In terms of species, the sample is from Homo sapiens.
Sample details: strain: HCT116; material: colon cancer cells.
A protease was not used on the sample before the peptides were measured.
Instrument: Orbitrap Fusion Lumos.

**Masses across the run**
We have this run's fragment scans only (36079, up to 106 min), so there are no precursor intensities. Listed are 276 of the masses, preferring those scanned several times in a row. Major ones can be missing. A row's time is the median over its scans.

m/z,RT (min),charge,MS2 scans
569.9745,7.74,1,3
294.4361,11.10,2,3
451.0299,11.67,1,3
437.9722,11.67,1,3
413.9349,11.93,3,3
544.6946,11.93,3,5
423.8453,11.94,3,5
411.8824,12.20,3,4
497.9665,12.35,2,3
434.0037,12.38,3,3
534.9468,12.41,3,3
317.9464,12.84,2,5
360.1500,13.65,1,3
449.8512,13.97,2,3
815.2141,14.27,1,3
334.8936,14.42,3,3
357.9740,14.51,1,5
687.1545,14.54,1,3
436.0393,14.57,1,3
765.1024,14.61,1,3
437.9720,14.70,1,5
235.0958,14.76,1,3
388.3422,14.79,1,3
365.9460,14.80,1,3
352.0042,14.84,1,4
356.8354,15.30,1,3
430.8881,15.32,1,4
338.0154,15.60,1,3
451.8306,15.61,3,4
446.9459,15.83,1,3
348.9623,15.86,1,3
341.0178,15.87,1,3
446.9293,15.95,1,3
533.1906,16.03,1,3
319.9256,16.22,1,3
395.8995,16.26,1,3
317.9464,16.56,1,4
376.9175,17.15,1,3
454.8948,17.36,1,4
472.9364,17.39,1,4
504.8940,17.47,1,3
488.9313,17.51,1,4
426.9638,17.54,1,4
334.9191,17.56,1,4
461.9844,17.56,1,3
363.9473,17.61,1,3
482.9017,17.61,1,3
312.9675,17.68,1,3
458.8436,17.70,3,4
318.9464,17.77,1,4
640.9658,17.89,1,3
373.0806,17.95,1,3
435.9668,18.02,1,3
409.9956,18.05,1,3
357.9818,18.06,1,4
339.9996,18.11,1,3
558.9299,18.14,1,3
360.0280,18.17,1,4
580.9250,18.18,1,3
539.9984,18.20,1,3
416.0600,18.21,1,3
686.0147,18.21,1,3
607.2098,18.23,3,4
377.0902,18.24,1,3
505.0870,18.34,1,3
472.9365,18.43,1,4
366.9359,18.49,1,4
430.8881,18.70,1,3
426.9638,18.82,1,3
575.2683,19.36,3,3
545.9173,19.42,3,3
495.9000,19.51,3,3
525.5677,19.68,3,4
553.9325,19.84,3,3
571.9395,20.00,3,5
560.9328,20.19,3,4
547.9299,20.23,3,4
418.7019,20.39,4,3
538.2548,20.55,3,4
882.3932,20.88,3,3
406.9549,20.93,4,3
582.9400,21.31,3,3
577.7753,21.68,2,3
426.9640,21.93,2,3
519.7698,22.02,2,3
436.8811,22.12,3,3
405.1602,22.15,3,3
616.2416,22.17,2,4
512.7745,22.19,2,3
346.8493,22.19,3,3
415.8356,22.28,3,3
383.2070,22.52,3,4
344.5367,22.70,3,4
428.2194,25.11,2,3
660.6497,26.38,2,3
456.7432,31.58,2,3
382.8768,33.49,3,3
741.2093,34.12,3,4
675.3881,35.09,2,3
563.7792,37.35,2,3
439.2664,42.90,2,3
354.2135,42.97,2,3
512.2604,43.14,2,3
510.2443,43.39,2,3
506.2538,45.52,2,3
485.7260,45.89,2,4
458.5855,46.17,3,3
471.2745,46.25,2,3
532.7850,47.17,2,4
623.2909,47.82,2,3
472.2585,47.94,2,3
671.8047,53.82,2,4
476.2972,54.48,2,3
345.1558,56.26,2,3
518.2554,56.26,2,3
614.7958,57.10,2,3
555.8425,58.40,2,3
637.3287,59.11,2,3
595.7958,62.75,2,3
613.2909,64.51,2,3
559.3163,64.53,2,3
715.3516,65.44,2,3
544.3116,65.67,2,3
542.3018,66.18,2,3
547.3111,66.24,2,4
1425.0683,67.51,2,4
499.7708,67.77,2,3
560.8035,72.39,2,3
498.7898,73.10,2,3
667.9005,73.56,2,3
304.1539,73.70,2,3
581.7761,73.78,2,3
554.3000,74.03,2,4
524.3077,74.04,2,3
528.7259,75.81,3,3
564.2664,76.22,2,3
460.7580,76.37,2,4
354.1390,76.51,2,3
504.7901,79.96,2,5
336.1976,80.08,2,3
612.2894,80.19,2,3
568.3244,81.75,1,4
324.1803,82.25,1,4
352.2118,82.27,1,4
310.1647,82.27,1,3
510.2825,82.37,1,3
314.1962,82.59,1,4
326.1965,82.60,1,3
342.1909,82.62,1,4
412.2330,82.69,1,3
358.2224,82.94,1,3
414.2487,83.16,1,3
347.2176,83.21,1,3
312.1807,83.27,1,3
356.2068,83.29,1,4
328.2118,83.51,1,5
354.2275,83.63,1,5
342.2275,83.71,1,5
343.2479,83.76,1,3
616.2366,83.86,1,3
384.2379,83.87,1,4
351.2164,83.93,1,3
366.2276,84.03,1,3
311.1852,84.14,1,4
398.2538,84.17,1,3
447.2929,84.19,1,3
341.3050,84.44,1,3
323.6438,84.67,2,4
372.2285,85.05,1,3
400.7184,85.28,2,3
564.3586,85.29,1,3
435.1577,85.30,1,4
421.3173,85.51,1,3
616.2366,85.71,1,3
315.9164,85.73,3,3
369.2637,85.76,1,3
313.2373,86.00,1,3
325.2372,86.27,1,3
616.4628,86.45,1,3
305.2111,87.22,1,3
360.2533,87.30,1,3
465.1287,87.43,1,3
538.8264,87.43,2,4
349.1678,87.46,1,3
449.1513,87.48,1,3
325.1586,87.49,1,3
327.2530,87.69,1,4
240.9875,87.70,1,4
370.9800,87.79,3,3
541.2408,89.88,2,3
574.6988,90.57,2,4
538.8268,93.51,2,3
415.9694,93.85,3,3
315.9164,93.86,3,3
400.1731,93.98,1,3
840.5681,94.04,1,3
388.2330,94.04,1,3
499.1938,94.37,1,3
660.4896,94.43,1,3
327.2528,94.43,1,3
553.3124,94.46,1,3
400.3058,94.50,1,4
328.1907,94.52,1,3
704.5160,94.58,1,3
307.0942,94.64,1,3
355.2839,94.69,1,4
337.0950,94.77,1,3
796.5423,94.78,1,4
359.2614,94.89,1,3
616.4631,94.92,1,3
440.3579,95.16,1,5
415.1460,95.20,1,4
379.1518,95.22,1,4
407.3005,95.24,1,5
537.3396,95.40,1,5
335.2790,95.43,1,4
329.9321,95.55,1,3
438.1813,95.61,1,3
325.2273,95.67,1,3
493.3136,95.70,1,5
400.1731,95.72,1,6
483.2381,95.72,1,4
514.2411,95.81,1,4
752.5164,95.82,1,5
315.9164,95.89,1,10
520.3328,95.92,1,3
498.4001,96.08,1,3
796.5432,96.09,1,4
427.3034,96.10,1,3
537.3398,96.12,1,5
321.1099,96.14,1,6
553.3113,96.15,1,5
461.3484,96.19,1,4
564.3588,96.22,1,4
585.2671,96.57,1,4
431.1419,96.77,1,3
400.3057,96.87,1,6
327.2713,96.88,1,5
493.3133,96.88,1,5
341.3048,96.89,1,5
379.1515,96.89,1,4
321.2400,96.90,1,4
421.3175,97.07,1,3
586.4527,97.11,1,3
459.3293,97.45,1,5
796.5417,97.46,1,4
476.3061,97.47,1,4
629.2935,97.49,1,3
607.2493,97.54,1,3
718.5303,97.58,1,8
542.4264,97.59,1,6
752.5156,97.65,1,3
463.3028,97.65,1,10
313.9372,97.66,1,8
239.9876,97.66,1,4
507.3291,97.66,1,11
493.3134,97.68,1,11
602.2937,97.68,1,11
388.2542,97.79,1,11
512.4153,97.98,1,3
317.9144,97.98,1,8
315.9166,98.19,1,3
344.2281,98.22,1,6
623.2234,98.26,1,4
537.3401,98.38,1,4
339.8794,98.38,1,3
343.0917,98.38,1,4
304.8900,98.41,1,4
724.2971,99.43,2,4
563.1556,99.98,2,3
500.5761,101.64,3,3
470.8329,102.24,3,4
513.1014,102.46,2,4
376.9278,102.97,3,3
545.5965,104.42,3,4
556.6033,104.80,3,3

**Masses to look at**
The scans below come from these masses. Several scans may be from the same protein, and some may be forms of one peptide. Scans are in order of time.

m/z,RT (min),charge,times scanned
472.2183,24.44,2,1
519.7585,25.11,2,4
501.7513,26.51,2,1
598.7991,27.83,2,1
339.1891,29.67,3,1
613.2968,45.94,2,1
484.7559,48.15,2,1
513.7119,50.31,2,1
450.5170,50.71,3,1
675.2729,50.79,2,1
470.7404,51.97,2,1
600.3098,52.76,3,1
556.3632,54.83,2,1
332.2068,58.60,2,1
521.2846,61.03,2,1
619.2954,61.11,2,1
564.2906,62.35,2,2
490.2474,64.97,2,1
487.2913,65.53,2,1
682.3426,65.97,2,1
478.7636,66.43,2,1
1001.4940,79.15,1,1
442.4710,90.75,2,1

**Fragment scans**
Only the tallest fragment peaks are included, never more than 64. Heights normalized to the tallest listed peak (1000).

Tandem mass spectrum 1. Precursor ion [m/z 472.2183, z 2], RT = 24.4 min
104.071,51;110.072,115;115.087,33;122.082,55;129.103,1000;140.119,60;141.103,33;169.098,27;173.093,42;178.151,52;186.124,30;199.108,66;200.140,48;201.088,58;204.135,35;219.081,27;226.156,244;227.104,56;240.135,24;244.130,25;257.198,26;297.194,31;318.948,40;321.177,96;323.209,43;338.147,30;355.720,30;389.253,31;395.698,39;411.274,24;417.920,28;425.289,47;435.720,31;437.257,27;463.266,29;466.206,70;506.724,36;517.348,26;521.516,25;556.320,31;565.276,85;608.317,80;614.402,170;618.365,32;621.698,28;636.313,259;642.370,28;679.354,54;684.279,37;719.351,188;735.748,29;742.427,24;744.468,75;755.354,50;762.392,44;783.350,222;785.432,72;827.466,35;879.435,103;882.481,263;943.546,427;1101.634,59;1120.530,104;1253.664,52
Marked peaks: 201.088 -> b2 +AE; 338.147 -> b3 +H; 466.206 -> b4 +Q; 565.276 -> b5 +V; 636.313 -> b6 +A; 783.350 -> b7 +M(ox); 244.130 -> y3-64; 679.354 -> y7-64; 719.351 -> b7-64; 173.093 -> a2; 608.317 -> a6; 755.354 -> a7; 110.072 -> H immonium
Match: AEHQVAM(ox)AA - 99%

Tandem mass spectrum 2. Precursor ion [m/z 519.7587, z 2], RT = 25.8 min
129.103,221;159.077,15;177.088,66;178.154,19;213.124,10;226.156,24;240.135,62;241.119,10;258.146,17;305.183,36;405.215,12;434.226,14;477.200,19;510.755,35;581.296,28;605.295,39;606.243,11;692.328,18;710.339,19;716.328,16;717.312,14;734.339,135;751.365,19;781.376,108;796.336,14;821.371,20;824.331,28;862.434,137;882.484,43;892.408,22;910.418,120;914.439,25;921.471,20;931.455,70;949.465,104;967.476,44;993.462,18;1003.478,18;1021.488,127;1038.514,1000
Marked peaks: 177.088 -> y2 +SA; 305.183 -> y3 +K; 434.226 -> y4 +E; 581.296 -> y5 +F; 710.339 -> y6 +E; 781.376 -> y7 +A; 910.418 -> y8 +E; 258.146 -> b2 +KE; 605.295 -> b5 +AEF; 734.339 -> b6 +E; 862.434 -> b7 +K; 949.465 -> b8 +S; 159.077 -> y2-18; 692.328 -> y6-18; 892.408 -> y8-18; 240.135 -> b2-18; 241.119 -> b2-17; 716.328 -> b6-18; 717.312 -> b6-17; 931.455 -> b8-18; 921.471 -> a8; 510.755 -> prec-18^2; 1038.514 -> prec; 405.215 -> internal-FEK; 477.200 -> internal-EAEF
Match: KEAEFEKSA - 99%

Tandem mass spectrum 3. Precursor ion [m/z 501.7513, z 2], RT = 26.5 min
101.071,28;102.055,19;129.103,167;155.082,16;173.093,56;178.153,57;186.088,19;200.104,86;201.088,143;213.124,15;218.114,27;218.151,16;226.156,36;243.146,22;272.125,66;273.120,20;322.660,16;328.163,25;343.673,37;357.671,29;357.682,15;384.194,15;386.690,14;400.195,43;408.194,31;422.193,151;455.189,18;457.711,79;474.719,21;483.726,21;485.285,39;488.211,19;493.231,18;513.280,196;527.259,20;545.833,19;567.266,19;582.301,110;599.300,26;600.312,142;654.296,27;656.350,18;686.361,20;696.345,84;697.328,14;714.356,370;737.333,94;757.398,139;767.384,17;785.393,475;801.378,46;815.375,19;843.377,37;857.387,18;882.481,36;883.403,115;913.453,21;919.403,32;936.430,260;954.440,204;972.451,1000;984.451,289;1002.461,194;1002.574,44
Marked peaks: 218.114 -> y2 +QA; 400.195 -> b3 +REN; 513.280 -> b4 +I; 600.312 -> b5 +S; 714.356 -> b6 +N; 357.682 -> b6^2; 785.393 -> b7 +A; 913.453 -> b8 +Q; 200.104 -> y2-18; 201.088 -> y2-17; 272.125 -> y3-17; 582.301 -> b5-18; 696.345 -> b6-18; 697.328 -> b6-17; 767.384 -> b7-18; 384.194 -> b7-18^2; 485.285 -> a4; 686.361 -> a6; 757.398 -> a7; 273.120 -> internal-SNA; 101.071 -> Q immonium; 102.055 -> E immonium
Match: RENISNAQA - 99%

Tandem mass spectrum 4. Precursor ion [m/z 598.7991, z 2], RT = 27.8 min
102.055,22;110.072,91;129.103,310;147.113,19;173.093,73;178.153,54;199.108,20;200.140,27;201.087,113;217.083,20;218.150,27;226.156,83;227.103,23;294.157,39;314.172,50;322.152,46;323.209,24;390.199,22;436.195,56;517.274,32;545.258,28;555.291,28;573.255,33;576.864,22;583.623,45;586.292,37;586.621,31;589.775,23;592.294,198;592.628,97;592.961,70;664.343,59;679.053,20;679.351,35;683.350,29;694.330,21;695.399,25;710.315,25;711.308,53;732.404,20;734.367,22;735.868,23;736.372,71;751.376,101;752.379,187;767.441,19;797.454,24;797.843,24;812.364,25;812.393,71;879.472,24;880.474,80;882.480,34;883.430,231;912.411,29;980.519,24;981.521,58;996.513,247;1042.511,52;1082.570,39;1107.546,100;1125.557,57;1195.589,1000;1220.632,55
Marked peaks: 555.291 -> y5; 683.350 -> y6 +Q; 812.393 -> y7 +E; 883.430 -> y8 +A; 996.513 -> y9 +I; 1125.557 -> y10 +E; 201.087 -> b2 +AE; 314.172 -> b3 +I; 1107.546 -> b10; 173.093 -> a2; 102.055 -> E immonium; 110.072 -> H immonium
Match: AEIAEQAKHEA - 99%

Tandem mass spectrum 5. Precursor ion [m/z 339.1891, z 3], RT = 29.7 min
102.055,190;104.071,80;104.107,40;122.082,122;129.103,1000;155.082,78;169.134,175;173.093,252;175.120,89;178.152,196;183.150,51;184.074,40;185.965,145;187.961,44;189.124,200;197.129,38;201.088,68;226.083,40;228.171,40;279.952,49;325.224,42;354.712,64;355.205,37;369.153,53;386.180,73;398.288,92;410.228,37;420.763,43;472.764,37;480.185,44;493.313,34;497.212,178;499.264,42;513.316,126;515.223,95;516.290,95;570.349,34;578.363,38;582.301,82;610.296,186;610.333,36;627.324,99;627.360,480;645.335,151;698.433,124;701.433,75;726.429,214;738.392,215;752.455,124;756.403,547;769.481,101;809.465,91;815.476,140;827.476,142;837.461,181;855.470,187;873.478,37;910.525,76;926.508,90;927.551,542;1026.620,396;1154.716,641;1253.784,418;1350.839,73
Marked peaks: 189.124 -> y2 +VA; 701.433 -> y6; 815.476 -> y7 +N; 472.764 -> y8^2 +E; 201.088 -> b2 +AE; 926.508 -> b8; 173.093 -> a2; 102.055 -> E immonium
Match: AENDRLKVA - 90%

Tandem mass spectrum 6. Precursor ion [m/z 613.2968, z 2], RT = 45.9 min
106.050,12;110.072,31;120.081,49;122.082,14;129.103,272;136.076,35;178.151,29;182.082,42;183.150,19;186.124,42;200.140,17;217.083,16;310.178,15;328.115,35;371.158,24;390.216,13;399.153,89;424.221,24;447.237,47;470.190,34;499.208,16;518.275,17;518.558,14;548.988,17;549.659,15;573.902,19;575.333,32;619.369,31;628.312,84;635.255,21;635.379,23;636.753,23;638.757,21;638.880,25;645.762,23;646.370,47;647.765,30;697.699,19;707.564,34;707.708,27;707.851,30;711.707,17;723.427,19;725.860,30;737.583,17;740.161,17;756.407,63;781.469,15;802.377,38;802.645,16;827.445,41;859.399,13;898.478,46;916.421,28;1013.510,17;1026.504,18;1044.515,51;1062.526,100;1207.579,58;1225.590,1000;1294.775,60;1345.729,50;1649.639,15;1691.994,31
Marked peaks: 182.082 -> y1 +Y; 310.178 -> y2 +K; 424.221 -> y4 +GG; 628.312 -> y6 +GF; 756.407 -> y7 +K; 827.445 -> y8 +A; 898.478 -> y9 +A; 1013.510 -> y10 +D; 328.115 -> b3 +(pyro)-QTD; 399.153 -> b4 +A; 470.190 -> b5 +A; 802.377 -> b8 +KGF; 859.399 -> b9 +G; 916.421 -> b10 +G; 1044.515 -> b11 +K; 1026.504 -> b11-18; 371.158 -> a4; 1225.590 -> prec; 390.216 -> internal-KGFG; 120.081 -> F immonium; 136.076 -> Y immonium
Match: (pyro)-QTDAAKGFGGKY - 99%

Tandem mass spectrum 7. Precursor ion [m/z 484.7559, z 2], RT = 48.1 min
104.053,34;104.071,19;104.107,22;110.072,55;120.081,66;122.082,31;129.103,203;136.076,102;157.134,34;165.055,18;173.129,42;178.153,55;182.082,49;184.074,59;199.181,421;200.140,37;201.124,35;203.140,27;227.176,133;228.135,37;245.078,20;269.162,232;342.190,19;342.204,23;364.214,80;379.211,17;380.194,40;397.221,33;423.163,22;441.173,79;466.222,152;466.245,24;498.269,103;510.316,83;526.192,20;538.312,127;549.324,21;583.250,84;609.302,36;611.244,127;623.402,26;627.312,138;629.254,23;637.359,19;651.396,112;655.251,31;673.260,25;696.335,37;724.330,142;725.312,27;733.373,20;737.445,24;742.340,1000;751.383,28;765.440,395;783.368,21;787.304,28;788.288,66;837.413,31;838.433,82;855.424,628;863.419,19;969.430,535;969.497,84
Marked peaks: 269.162 -> y2 +HL; 397.221 -> y3 +Q; 498.269 -> y4 +T; 627.312 -> y5 +E; 742.340 -> y6 +D; 855.424 -> y7 +L; 227.176 -> b2 +IL; 342.204 -> b3 +D; 837.413 -> b7; 379.211 -> y3-18; 380.194 -> y3-17; 609.302 -> y5-18; 724.330 -> y6-18; 725.312 -> y6-17; 199.181 -> a2; 245.078 -> internal-DE; 110.072 -> H immonium
Match: ILDETQHL - 99%

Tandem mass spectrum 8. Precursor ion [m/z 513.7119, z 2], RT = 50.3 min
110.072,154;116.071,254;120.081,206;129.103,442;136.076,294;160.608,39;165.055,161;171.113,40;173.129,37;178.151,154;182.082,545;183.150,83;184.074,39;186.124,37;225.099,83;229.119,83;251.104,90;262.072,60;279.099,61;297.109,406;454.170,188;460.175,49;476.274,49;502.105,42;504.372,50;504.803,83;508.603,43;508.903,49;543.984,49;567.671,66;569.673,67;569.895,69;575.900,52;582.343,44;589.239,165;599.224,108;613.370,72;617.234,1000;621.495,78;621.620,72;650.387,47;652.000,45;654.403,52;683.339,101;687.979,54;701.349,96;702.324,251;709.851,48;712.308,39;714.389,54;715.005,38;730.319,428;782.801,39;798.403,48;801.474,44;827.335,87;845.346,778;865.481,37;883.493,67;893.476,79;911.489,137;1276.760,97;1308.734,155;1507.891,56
Marked peaks: 182.082 -> y1 +Y; 297.109 -> y2 +D; 225.099 -> b2 +HS; 454.170 -> b5 +DGG; 617.234 -> b6 +Y; 730.319 -> b7 +L; 845.346 -> b8 +D; 279.099 -> y2-18; 599.224 -> b6-18; 712.308 -> b7-18; 827.335 -> b8-18; 589.239 -> a6; 702.324 -> a7; 229.119 -> internal-LD; 110.072 -> H immonium; 136.076 -> Y immonium
Match: HSDGGYLDY - 99%

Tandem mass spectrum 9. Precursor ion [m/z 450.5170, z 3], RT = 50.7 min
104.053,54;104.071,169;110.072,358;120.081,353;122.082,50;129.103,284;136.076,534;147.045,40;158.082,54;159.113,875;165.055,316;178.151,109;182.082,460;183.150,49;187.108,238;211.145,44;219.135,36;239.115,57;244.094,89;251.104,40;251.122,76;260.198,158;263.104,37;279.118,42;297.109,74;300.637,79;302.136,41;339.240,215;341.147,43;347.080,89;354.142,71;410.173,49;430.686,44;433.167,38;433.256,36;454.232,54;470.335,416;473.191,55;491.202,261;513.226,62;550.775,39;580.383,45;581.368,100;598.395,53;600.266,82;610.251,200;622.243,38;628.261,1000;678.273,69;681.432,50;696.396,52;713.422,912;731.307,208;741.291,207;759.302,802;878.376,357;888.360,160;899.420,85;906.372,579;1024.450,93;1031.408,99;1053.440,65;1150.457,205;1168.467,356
Marked peaks: 182.082 -> y1 +Y; 297.109 -> y2 +D; 239.115 -> b2 +HT; 354.142 -> b3 +D; 491.202 -> b4 +H; 628.261 -> b5 +H; 759.302 -> b6 +M; 906.372 -> b7 +F; 1053.440 -> b8 +F; 1168.467 -> b9 +D; 473.191 -> b4-18; 610.251 -> b5-18; 741.291 -> b6-18; 888.360 -> b7-18; 1150.457 -> b9-18; 600.266 -> a5; 731.307 -> a6; 878.376 -> a7; 251.122 -> internal-MF-28; 263.104 -> internal-FD; 279.118 -> internal-MF; 410.173 -> internal-FFD; 104.053 -> M immonium; 110.072 -> H immonium; 120.081 -> F immonium; 136.076 -> Y immonium
Match: HTDHHMFFDY - 99%

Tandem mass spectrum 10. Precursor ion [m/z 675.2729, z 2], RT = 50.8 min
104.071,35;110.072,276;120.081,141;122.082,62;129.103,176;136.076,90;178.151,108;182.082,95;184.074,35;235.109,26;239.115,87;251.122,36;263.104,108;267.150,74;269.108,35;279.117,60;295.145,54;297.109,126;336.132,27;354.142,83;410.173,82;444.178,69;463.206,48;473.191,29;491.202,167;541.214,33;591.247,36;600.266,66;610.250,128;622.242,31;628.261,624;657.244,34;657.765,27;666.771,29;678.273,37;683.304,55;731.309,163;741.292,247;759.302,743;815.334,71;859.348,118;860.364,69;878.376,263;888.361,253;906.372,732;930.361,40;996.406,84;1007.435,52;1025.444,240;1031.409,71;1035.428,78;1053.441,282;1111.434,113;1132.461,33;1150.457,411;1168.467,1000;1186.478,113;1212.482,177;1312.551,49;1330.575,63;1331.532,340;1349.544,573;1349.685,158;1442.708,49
Same neutral mass as scan 9, in a different charge state and at about the same time. Shared peaks include that scan's b4, b5, b6, b7, b8, b9, y1 and y2.
Marked peaks: 182.082 -> y1 +Y; 297.109 -> y2 +D; 444.178 -> y3 +F; 591.247 -> y4 +F; 859.348 -> y6 +HM; 996.406 -> y7 +H; 1111.434 -> y8 +D; 1212.482 -> y9 +T; 239.115 -> b2 +HT; 354.142 -> b3 +D; 491.202 -> b4 +H; 628.261 -> b5 +H; 759.302 -> b6 +M; 906.372 -> b7 +F; 1053.441 -> b8 +F; 1168.467 -> b9 +D; 336.132 -> b3-18; 473.191 -> b4-18; 610.250 -> b5-18; 741.292 -> b6-18; 888.361 -> b7-18; 1035.428 -> b8-18; 1150.457 -> b9-18; 463.206 -> a4; 600.266 -> a5; 731.309 -> a6; 878.376 -> a7; 1025.444 -> a8; 1349.544 -> prec; 235.109 -> internal-FD-28; 251.122 -> internal-MF-28; 263.104 -> internal-FD; 267.150 -> internal-FF-28; 269.108 -> internal-HM; 279.117 -> internal-MF; 295.145 -> internal-FF; 410.173 -> internal-FFD; 541.214 -> internal-MFFD; 110.072 -> H immonium; 120.081 -> F immonium; 136.076 -> Y immonium
Match: HTDHHMFFDY - 99%

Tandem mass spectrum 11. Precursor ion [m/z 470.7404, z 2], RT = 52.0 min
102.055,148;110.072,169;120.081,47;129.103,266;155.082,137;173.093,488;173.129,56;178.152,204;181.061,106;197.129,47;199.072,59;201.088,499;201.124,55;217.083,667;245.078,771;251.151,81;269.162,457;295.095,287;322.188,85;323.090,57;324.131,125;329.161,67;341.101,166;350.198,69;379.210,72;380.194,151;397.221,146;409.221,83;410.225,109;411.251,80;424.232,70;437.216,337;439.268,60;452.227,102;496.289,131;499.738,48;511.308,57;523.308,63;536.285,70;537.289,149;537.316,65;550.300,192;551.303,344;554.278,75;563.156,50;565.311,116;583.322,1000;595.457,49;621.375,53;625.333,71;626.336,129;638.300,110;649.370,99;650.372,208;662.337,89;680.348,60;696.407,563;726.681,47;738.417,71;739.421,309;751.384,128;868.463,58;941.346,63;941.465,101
Marked peaks: 269.162 -> y2 +HI; 397.221 -> y3 +Q; 496.289 -> y4 +V; 583.322 -> y5 +S; 696.407 -> y6 +I; 245.078 -> b2 +DE; 251.151 -> y2-18; 379.210 -> y3-18; 380.194 -> y3-17; 565.311 -> y5-18; 217.083 -> a2; 452.227 -> internal-SVQH; 102.055 -> E immonium; 110.072 -> H immonium
Match: DEISVQHI - 98%

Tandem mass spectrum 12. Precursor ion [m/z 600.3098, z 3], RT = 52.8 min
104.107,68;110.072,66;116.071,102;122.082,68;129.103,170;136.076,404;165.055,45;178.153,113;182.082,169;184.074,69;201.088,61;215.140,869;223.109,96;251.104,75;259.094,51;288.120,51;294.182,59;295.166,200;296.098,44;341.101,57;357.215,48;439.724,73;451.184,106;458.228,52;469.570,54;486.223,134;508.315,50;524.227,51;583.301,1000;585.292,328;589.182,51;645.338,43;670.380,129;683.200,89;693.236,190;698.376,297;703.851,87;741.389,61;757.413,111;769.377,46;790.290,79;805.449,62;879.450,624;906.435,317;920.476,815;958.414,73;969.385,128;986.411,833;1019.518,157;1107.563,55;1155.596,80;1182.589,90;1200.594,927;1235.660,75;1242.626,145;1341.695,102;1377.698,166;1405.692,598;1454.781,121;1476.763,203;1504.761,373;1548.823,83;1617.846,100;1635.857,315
Marked peaks: 182.082 -> y1 +Y; 295.166 -> y2 +L; 645.338 -> y5 +NHV; 879.450 -> y7 +PH; 1107.563 -> y9 +LD; 1235.660 -> y10 +K; 1548.823 -> y13 +EAI; 1635.857 -> y14 +S; 251.104 -> b2 +YS; 451.184 -> b4 +EA; 805.449 -> b7 +IKL; 920.476 -> b8 +D; 1405.692 -> b12; 1504.761 -> b13 +V; 1617.846 -> b14 +L; 223.109 -> a2; 1377.698 -> a12; 1476.763 -> a13; 288.120 -> internal-SEA; 357.215 -> internal-KLD; 486.223 -> internal-PHNH; 585.292 -> internal-PHNHV; 698.376 -> internal-PHNHVL; 110.072 -> H immonium; 136.076 -> Y immonium
Match: YSEAIKLDPHNHVLY - 99%

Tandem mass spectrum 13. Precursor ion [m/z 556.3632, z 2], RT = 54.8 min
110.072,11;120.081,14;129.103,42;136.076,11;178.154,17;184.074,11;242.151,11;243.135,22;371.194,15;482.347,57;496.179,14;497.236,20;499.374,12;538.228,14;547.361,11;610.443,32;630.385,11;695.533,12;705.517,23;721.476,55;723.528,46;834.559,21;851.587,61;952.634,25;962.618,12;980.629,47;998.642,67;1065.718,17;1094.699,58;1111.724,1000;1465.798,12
Marked peaks: 630.385 -> y5; 482.347 -> b4; 610.443 -> b5 +K; 723.528 -> b6 +L; 851.587 -> b7 +Q; 980.629 -> b8 +E; 243.135 -> y2-18; 371.194 -> y3-18; 705.517 -> b6-18; 834.559 -> b7-17; 962.618 -> b8-18; 695.533 -> a6; 952.634 -> a8; 547.361 -> prec-18^2; 1111.724 -> prec
Match: RLLVKLQEL - 99%

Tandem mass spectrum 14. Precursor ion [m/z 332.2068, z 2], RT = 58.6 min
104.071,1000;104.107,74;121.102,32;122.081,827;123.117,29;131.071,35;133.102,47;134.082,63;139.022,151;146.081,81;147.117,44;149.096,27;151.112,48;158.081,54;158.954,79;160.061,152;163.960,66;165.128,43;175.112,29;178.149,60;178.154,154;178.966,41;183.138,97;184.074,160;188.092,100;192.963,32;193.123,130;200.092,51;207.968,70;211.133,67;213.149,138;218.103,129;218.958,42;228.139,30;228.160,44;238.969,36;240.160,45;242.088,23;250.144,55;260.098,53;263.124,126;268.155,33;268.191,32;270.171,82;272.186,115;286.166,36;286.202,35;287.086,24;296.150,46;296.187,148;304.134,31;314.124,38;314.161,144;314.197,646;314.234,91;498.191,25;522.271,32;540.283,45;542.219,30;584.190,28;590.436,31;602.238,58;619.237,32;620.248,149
Marked peaks: none made
Match: unidentified

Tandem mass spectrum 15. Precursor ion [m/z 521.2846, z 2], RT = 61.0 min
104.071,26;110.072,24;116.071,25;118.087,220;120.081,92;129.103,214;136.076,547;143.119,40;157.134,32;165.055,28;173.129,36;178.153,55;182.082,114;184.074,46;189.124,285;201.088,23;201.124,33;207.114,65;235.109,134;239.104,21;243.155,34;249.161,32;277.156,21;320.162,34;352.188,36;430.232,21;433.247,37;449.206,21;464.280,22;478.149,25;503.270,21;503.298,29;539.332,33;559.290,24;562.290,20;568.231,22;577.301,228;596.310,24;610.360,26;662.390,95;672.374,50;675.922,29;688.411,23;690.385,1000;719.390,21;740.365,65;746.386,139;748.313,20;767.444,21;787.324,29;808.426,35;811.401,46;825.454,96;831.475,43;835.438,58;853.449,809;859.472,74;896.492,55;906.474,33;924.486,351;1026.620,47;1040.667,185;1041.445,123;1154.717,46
Marked peaks: 118.087 -> y1 +V; 189.124 -> y2 +A; 352.188 -> y3 +Y; 430.232 -> b4; 577.301 -> b5 +F; 690.385 -> b6 +L; 853.449 -> b7 +Y; 924.486 -> b8 +A; 559.290 -> b5-18; 672.374 -> b6-18; 835.438 -> b7-18; 906.474 -> b8-18; 662.390 -> a6; 825.454 -> a7; 896.492 -> a8; 207.114 -> internal-YA-28; 235.109 -> internal-YA; 249.161 -> internal-LY-28; 277.156 -> internal-LY; 320.162 -> internal-TAF; 433.247 -> internal-TAFL; 449.206 -> internal-ETAF; 120.081 -> F immonium; 136.076 -> Y immonium
Match: KETAFLYAV - 50%; or KETAFIYAV - 50%

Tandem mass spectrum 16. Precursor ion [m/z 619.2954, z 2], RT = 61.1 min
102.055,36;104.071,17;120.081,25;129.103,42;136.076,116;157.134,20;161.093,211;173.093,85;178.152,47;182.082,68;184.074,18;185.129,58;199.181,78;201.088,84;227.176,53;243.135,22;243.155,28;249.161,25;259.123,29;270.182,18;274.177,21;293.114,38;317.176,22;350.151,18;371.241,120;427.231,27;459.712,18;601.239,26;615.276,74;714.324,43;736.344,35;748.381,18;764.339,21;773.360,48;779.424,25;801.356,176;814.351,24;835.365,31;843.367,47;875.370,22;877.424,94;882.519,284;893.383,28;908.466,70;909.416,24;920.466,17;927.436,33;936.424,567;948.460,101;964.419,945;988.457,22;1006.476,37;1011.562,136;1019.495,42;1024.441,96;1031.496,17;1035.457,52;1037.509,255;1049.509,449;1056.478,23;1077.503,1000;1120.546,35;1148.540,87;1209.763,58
Marked peaks: 161.093 -> y2 +AA; 274.177 -> y3 +L; 779.424 -> y6 +RWY; 908.466 -> y7 +E; 1037.509 -> y8 +E; 201.088 -> b2 +AE; 615.276 -> b5 +EER; 801.356 -> b6 +W; 964.419 -> b7 +Y; 1077.503 -> b8 +L; 1148.540 -> b9 +A; 1019.495 -> y8-18; 173.093 -> a2; 773.360 -> a6; 936.424 -> a7; 1049.509 -> a8; 1120.546 -> a9; 157.134 -> internal-LA-28; 185.129 -> internal-LA; 350.151 -> internal-WY; 102.055 -> E immonium; 136.076 -> Y immonium
Match: AEEERWYLAA - 99%

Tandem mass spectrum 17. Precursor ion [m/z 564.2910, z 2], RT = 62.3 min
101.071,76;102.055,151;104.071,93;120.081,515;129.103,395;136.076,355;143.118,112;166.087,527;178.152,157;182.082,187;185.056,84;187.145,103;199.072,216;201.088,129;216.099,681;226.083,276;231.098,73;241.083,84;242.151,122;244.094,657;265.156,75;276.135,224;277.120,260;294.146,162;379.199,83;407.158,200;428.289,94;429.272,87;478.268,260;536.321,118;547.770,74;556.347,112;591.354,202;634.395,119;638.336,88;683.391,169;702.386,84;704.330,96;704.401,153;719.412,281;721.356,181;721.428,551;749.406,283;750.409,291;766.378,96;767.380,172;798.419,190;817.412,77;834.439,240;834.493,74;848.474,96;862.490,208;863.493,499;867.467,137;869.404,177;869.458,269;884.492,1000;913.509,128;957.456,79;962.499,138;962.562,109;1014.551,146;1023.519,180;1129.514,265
Marked peaks: 166.087 -> y1 +F; 294.146 -> y2 +Q; 634.395 -> y5 +KVL; 721.428 -> y6 +S; 884.492 -> y7 +Y; 244.094 -> b2 +NE; 407.158 -> b3 +Y; 721.356 -> b6 +SKV; 834.439 -> b7 +L; 962.499 -> b8 +Q; 276.135 -> y2-18; 277.120 -> y2-17; 704.401 -> y6-17; 867.467 -> y7-17; 226.083 -> b2-18; 704.330 -> b6-17; 817.412 -> b7-17; 216.099 -> a2; 242.151 -> internal-LQ; 379.199 -> internal-YSK; 428.289 -> internal-SKVL; 478.268 -> internal-YSKV; 101.071 -> Q immonium; 102.055 -> E immonium; 120.081 -> F immonium; 136.076 -> Y immonium
Match: NEYSKVLQF - 99%

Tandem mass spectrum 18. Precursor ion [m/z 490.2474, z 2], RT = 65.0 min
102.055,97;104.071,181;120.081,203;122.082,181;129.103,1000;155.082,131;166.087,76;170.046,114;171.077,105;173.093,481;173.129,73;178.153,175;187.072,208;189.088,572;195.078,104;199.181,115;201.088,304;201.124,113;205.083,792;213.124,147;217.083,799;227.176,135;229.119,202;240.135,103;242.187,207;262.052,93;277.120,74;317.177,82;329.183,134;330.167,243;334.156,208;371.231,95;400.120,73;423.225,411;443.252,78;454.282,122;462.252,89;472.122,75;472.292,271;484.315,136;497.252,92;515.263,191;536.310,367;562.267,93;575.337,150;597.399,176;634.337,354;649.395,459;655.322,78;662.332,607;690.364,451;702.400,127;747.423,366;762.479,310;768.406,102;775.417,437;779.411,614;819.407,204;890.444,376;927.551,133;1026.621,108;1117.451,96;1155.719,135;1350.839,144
Marked peaks: 205.083 -> y2 +DA; 779.411 -> y6; 201.088 -> b2 +AE; 329.183 -> b3 +K; 515.263 -> b4 +W; 662.332 -> b5 +F; 775.417 -> b6 +L; 890.444 -> b7 +D; 187.072 -> y2-18; 497.252 -> b4-18; 173.093 -> a2; 634.337 -> a5; 747.423 -> a6; 462.252 -> internal-KWF; 562.267 -> internal-WFLD; 575.337 -> internal-KWFL; 102.055 -> E immonium; 120.081 -> F immonium
Match: AEKWFLDA - 99%

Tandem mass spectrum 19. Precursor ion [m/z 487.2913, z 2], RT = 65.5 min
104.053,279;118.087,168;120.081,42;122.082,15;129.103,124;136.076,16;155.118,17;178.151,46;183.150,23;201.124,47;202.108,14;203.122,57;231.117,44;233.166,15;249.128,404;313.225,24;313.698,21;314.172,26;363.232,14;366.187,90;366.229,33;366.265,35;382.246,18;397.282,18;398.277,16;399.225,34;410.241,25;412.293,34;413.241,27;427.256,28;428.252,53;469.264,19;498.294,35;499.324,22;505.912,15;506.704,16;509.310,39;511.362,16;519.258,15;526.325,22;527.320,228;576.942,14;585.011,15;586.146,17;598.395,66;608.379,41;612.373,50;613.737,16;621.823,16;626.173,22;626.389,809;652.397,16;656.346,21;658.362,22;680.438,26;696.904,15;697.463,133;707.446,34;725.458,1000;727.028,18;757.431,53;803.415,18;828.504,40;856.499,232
Marked peaks: 118.087 -> y1 +V; 249.128 -> y2 +M; 313.225 -> b3 +KAI; 428.252 -> b4 +D; 527.320 -> b5 +V; 626.389 -> b6 +V; 313.698 -> b6^2; 725.458 -> b7 +V; 363.232 -> b7^2; 856.499 -> b8 +M; 231.117 -> y2-18; 410.241 -> b4-18; 509.310 -> b5-18; 608.379 -> b6-18; 707.446 -> b7-18; 499.324 -> a5; 598.395 -> a6; 697.463 -> a7; 828.504 -> a8; 314.172 -> internal-DVV; 399.225 -> internal-AIDV; 413.241 -> internal-DVVV; 427.256 -> internal-IDVV; 104.053 -> M immonium
Match: KAIDVVVMV - 99%

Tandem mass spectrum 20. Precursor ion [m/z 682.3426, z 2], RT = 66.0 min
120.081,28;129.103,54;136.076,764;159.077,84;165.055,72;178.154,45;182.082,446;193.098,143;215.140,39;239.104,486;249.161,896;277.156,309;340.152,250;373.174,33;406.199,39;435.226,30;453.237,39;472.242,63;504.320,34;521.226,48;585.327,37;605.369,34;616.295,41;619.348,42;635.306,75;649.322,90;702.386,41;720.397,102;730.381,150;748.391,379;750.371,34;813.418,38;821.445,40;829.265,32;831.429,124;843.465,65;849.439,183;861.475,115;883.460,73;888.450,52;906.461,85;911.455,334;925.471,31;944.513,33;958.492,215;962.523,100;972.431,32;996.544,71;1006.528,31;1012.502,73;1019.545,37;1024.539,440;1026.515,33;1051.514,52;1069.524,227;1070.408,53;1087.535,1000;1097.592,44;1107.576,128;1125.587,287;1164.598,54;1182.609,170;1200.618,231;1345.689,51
Marked peaks: 182.082 -> y1 +Y; 239.104 -> y2 +G; 340.152 -> y3 +T; 453.237 -> y4 +L; 616.295 -> y5 +Y; 843.465 -> y7 +KV; 958.492 -> y8 +D; 1087.535 -> y9 +E; 1200.618 -> y10 +L; 277.156 -> b2 +YL; 406.199 -> b3 +E; 521.226 -> b4 +D; 649.322 -> b5 +K; 748.391 -> b6 +V; 911.455 -> b7 +Y; 1024.539 -> b8 +L; 1125.587 -> b9 +T; 1182.609 -> b10 +G; 435.226 -> y4-18; 1069.524 -> y9-18; 730.381 -> b6-18; 1006.528 -> b8-18; 1107.576 -> b9-18; 1164.598 -> b10-18; 249.161 -> a2; 720.397 -> a6; 883.460 -> a7; 996.544 -> a8; 1097.592 -> a9; 159.077 -> internal-TG; 215.140 -> internal-LT; 373.174 -> internal-EDK; 472.242 -> internal-EDKV; 504.320 -> internal-KVYL; 136.076 -> Y immonium
Match: YLEDKVYLTGY - 99%

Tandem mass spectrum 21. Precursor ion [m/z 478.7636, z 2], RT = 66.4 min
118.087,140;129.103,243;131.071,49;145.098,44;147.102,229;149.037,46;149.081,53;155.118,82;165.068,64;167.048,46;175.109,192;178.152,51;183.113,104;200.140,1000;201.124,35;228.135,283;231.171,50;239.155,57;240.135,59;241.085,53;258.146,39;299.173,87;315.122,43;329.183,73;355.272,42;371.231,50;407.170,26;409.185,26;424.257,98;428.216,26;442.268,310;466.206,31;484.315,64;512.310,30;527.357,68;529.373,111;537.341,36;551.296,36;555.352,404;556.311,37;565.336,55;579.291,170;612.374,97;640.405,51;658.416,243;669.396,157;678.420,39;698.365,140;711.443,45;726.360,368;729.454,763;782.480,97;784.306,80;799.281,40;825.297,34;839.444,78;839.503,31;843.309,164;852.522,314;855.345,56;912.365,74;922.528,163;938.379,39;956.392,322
Marked peaks: 118.087 -> y1 +V; 231.171 -> y2 +L; 409.185 -> b4; 466.206 -> b5 +G; 579.291 -> b6 +L; 726.360 -> b7 +F; 839.444 -> b8 +L; 551.296 -> a6; 698.365 -> a7
Match: AEHAGLFLV - 90%
Looks chimeric with: NLAEKLIGV (2+), giving 175.109 -> y2; 228.135 -> b2; 299.173 -> b3; 428.216 -> b4; 529.373 -> y5; 556.311 -> b5; 658.416 -> y6; 669.396 -> b6; 729.454 -> y7; 782.480 -> b7; 839.503 -> b8

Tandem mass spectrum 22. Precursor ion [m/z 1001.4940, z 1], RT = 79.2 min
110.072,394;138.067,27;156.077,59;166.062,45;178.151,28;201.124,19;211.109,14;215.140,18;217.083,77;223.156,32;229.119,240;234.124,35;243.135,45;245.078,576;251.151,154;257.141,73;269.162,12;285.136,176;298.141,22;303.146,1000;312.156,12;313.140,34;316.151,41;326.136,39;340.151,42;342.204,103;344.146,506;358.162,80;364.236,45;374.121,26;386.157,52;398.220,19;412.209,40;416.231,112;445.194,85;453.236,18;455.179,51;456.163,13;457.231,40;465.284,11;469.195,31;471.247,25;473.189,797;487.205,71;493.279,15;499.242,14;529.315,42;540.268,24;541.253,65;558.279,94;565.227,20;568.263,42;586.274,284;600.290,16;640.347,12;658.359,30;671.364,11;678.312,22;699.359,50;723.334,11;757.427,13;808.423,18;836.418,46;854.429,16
Marked peaks: 303.146 -> y2 +HF; 416.231 -> y3 +I; 529.315 -> y4 +L; 658.359 -> y5 +E; 757.427 -> y6 +V; 245.078 -> b2 +DE; 344.146 -> b3 +V; 473.189 -> b4 +E; 586.274 -> b5 +L; 699.359 -> b6 +I; 836.418 -> b7 +H; 285.136 -> y2-18; 398.220 -> y3-18; 640.347 -> y5-18; 455.179 -> b4-18; 568.263 -> b5-18; 217.083 -> a2; 316.151 -> a3; 445.194 -> a4; 558.279 -> a5; 671.364 -> a6; 808.423 -> a7; 201.124 -> internal-EV-28; 211.109 -> internal-EV-18; 215.140 -> internal-EL-28; 223.156 -> internal-IH-28; 229.119 -> internal-EV; 243.135 -> internal-EL; 251.151 -> internal-IH; 340.151 -> internal-EVE-18; 342.204 -> internal-VEL; 358.162 -> internal-EVE; 364.236 -> internal-LIH; 471.247 -> internal-EVEL; 493.279 -> internal-ELIH; 110.072 -> H immonium
Match: DEVELIHF - 99%

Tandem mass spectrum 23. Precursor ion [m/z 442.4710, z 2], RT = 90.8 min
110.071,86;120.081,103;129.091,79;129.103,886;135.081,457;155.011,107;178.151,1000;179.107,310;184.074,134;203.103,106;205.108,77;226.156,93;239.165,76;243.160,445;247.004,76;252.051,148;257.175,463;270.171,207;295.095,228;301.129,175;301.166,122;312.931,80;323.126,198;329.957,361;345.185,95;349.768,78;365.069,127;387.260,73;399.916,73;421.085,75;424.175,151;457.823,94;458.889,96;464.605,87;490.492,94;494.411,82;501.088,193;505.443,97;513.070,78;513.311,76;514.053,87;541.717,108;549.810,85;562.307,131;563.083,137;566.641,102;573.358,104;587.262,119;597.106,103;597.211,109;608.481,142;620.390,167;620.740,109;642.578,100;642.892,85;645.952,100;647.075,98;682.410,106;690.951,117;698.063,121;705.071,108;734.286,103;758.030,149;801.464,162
Marked peaks: none made
Match: unidentified

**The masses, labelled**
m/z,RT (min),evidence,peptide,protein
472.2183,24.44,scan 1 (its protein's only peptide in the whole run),AEHQVAM(ox)AA,NOP9 (rests on one peptide)
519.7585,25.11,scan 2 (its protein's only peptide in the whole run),KEAEFEKSA,BBX (rests on one peptide)
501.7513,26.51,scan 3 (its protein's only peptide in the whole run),RENISNAQA,FXR2 (rests on one peptide)
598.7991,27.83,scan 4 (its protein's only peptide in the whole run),AEIAEQAKHEA,SRCAP (rests on one peptide)
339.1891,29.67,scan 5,AENDRLKVA,NAV1
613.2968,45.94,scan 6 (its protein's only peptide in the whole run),(pyro)-QTDAAKGFGGKY,HCLS1 (rests on one peptide)
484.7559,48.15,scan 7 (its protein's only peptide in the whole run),ILDETQHL,GTF2E2 (rests on one peptide)
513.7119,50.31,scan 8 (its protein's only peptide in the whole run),HSDGGYLDY,SLC8B1 (rests on one peptide)
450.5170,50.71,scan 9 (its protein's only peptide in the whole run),HTDHHMFFDY,SC5D (rests on one peptide)
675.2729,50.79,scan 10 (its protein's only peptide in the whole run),HTDHHMFFDY,SC5D (rests on one peptide)
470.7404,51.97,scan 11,DEISVQHI,TTC19
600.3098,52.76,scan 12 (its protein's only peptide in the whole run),YSEAIKLDPHNHVLY,STIP1 (rests on one peptide)
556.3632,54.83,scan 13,RLLVKLQEL,STAT1
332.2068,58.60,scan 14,unknown,-
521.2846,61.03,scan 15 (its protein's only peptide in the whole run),KETAFLYAV (I or L uncertain),WNT9B (or a close relative) (rests on one peptide)
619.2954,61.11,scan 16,AEEERWYLAA,STARD3
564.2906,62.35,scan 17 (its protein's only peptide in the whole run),NEYSKVLQF,VPS13C (rests on one peptide)
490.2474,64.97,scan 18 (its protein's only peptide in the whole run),AEKWFLDA,CDC16 (rests on one peptide)
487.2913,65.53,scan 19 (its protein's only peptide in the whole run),KAIDVVVMV,TRAF3IP1 (rests on one peptide)
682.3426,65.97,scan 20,YLEDKVYLTGY,EEF1E1
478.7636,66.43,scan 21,AEHAGLFLV,ACADSB
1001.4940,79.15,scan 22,DEVELIHF,SUPT16H
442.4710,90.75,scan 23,unknown,-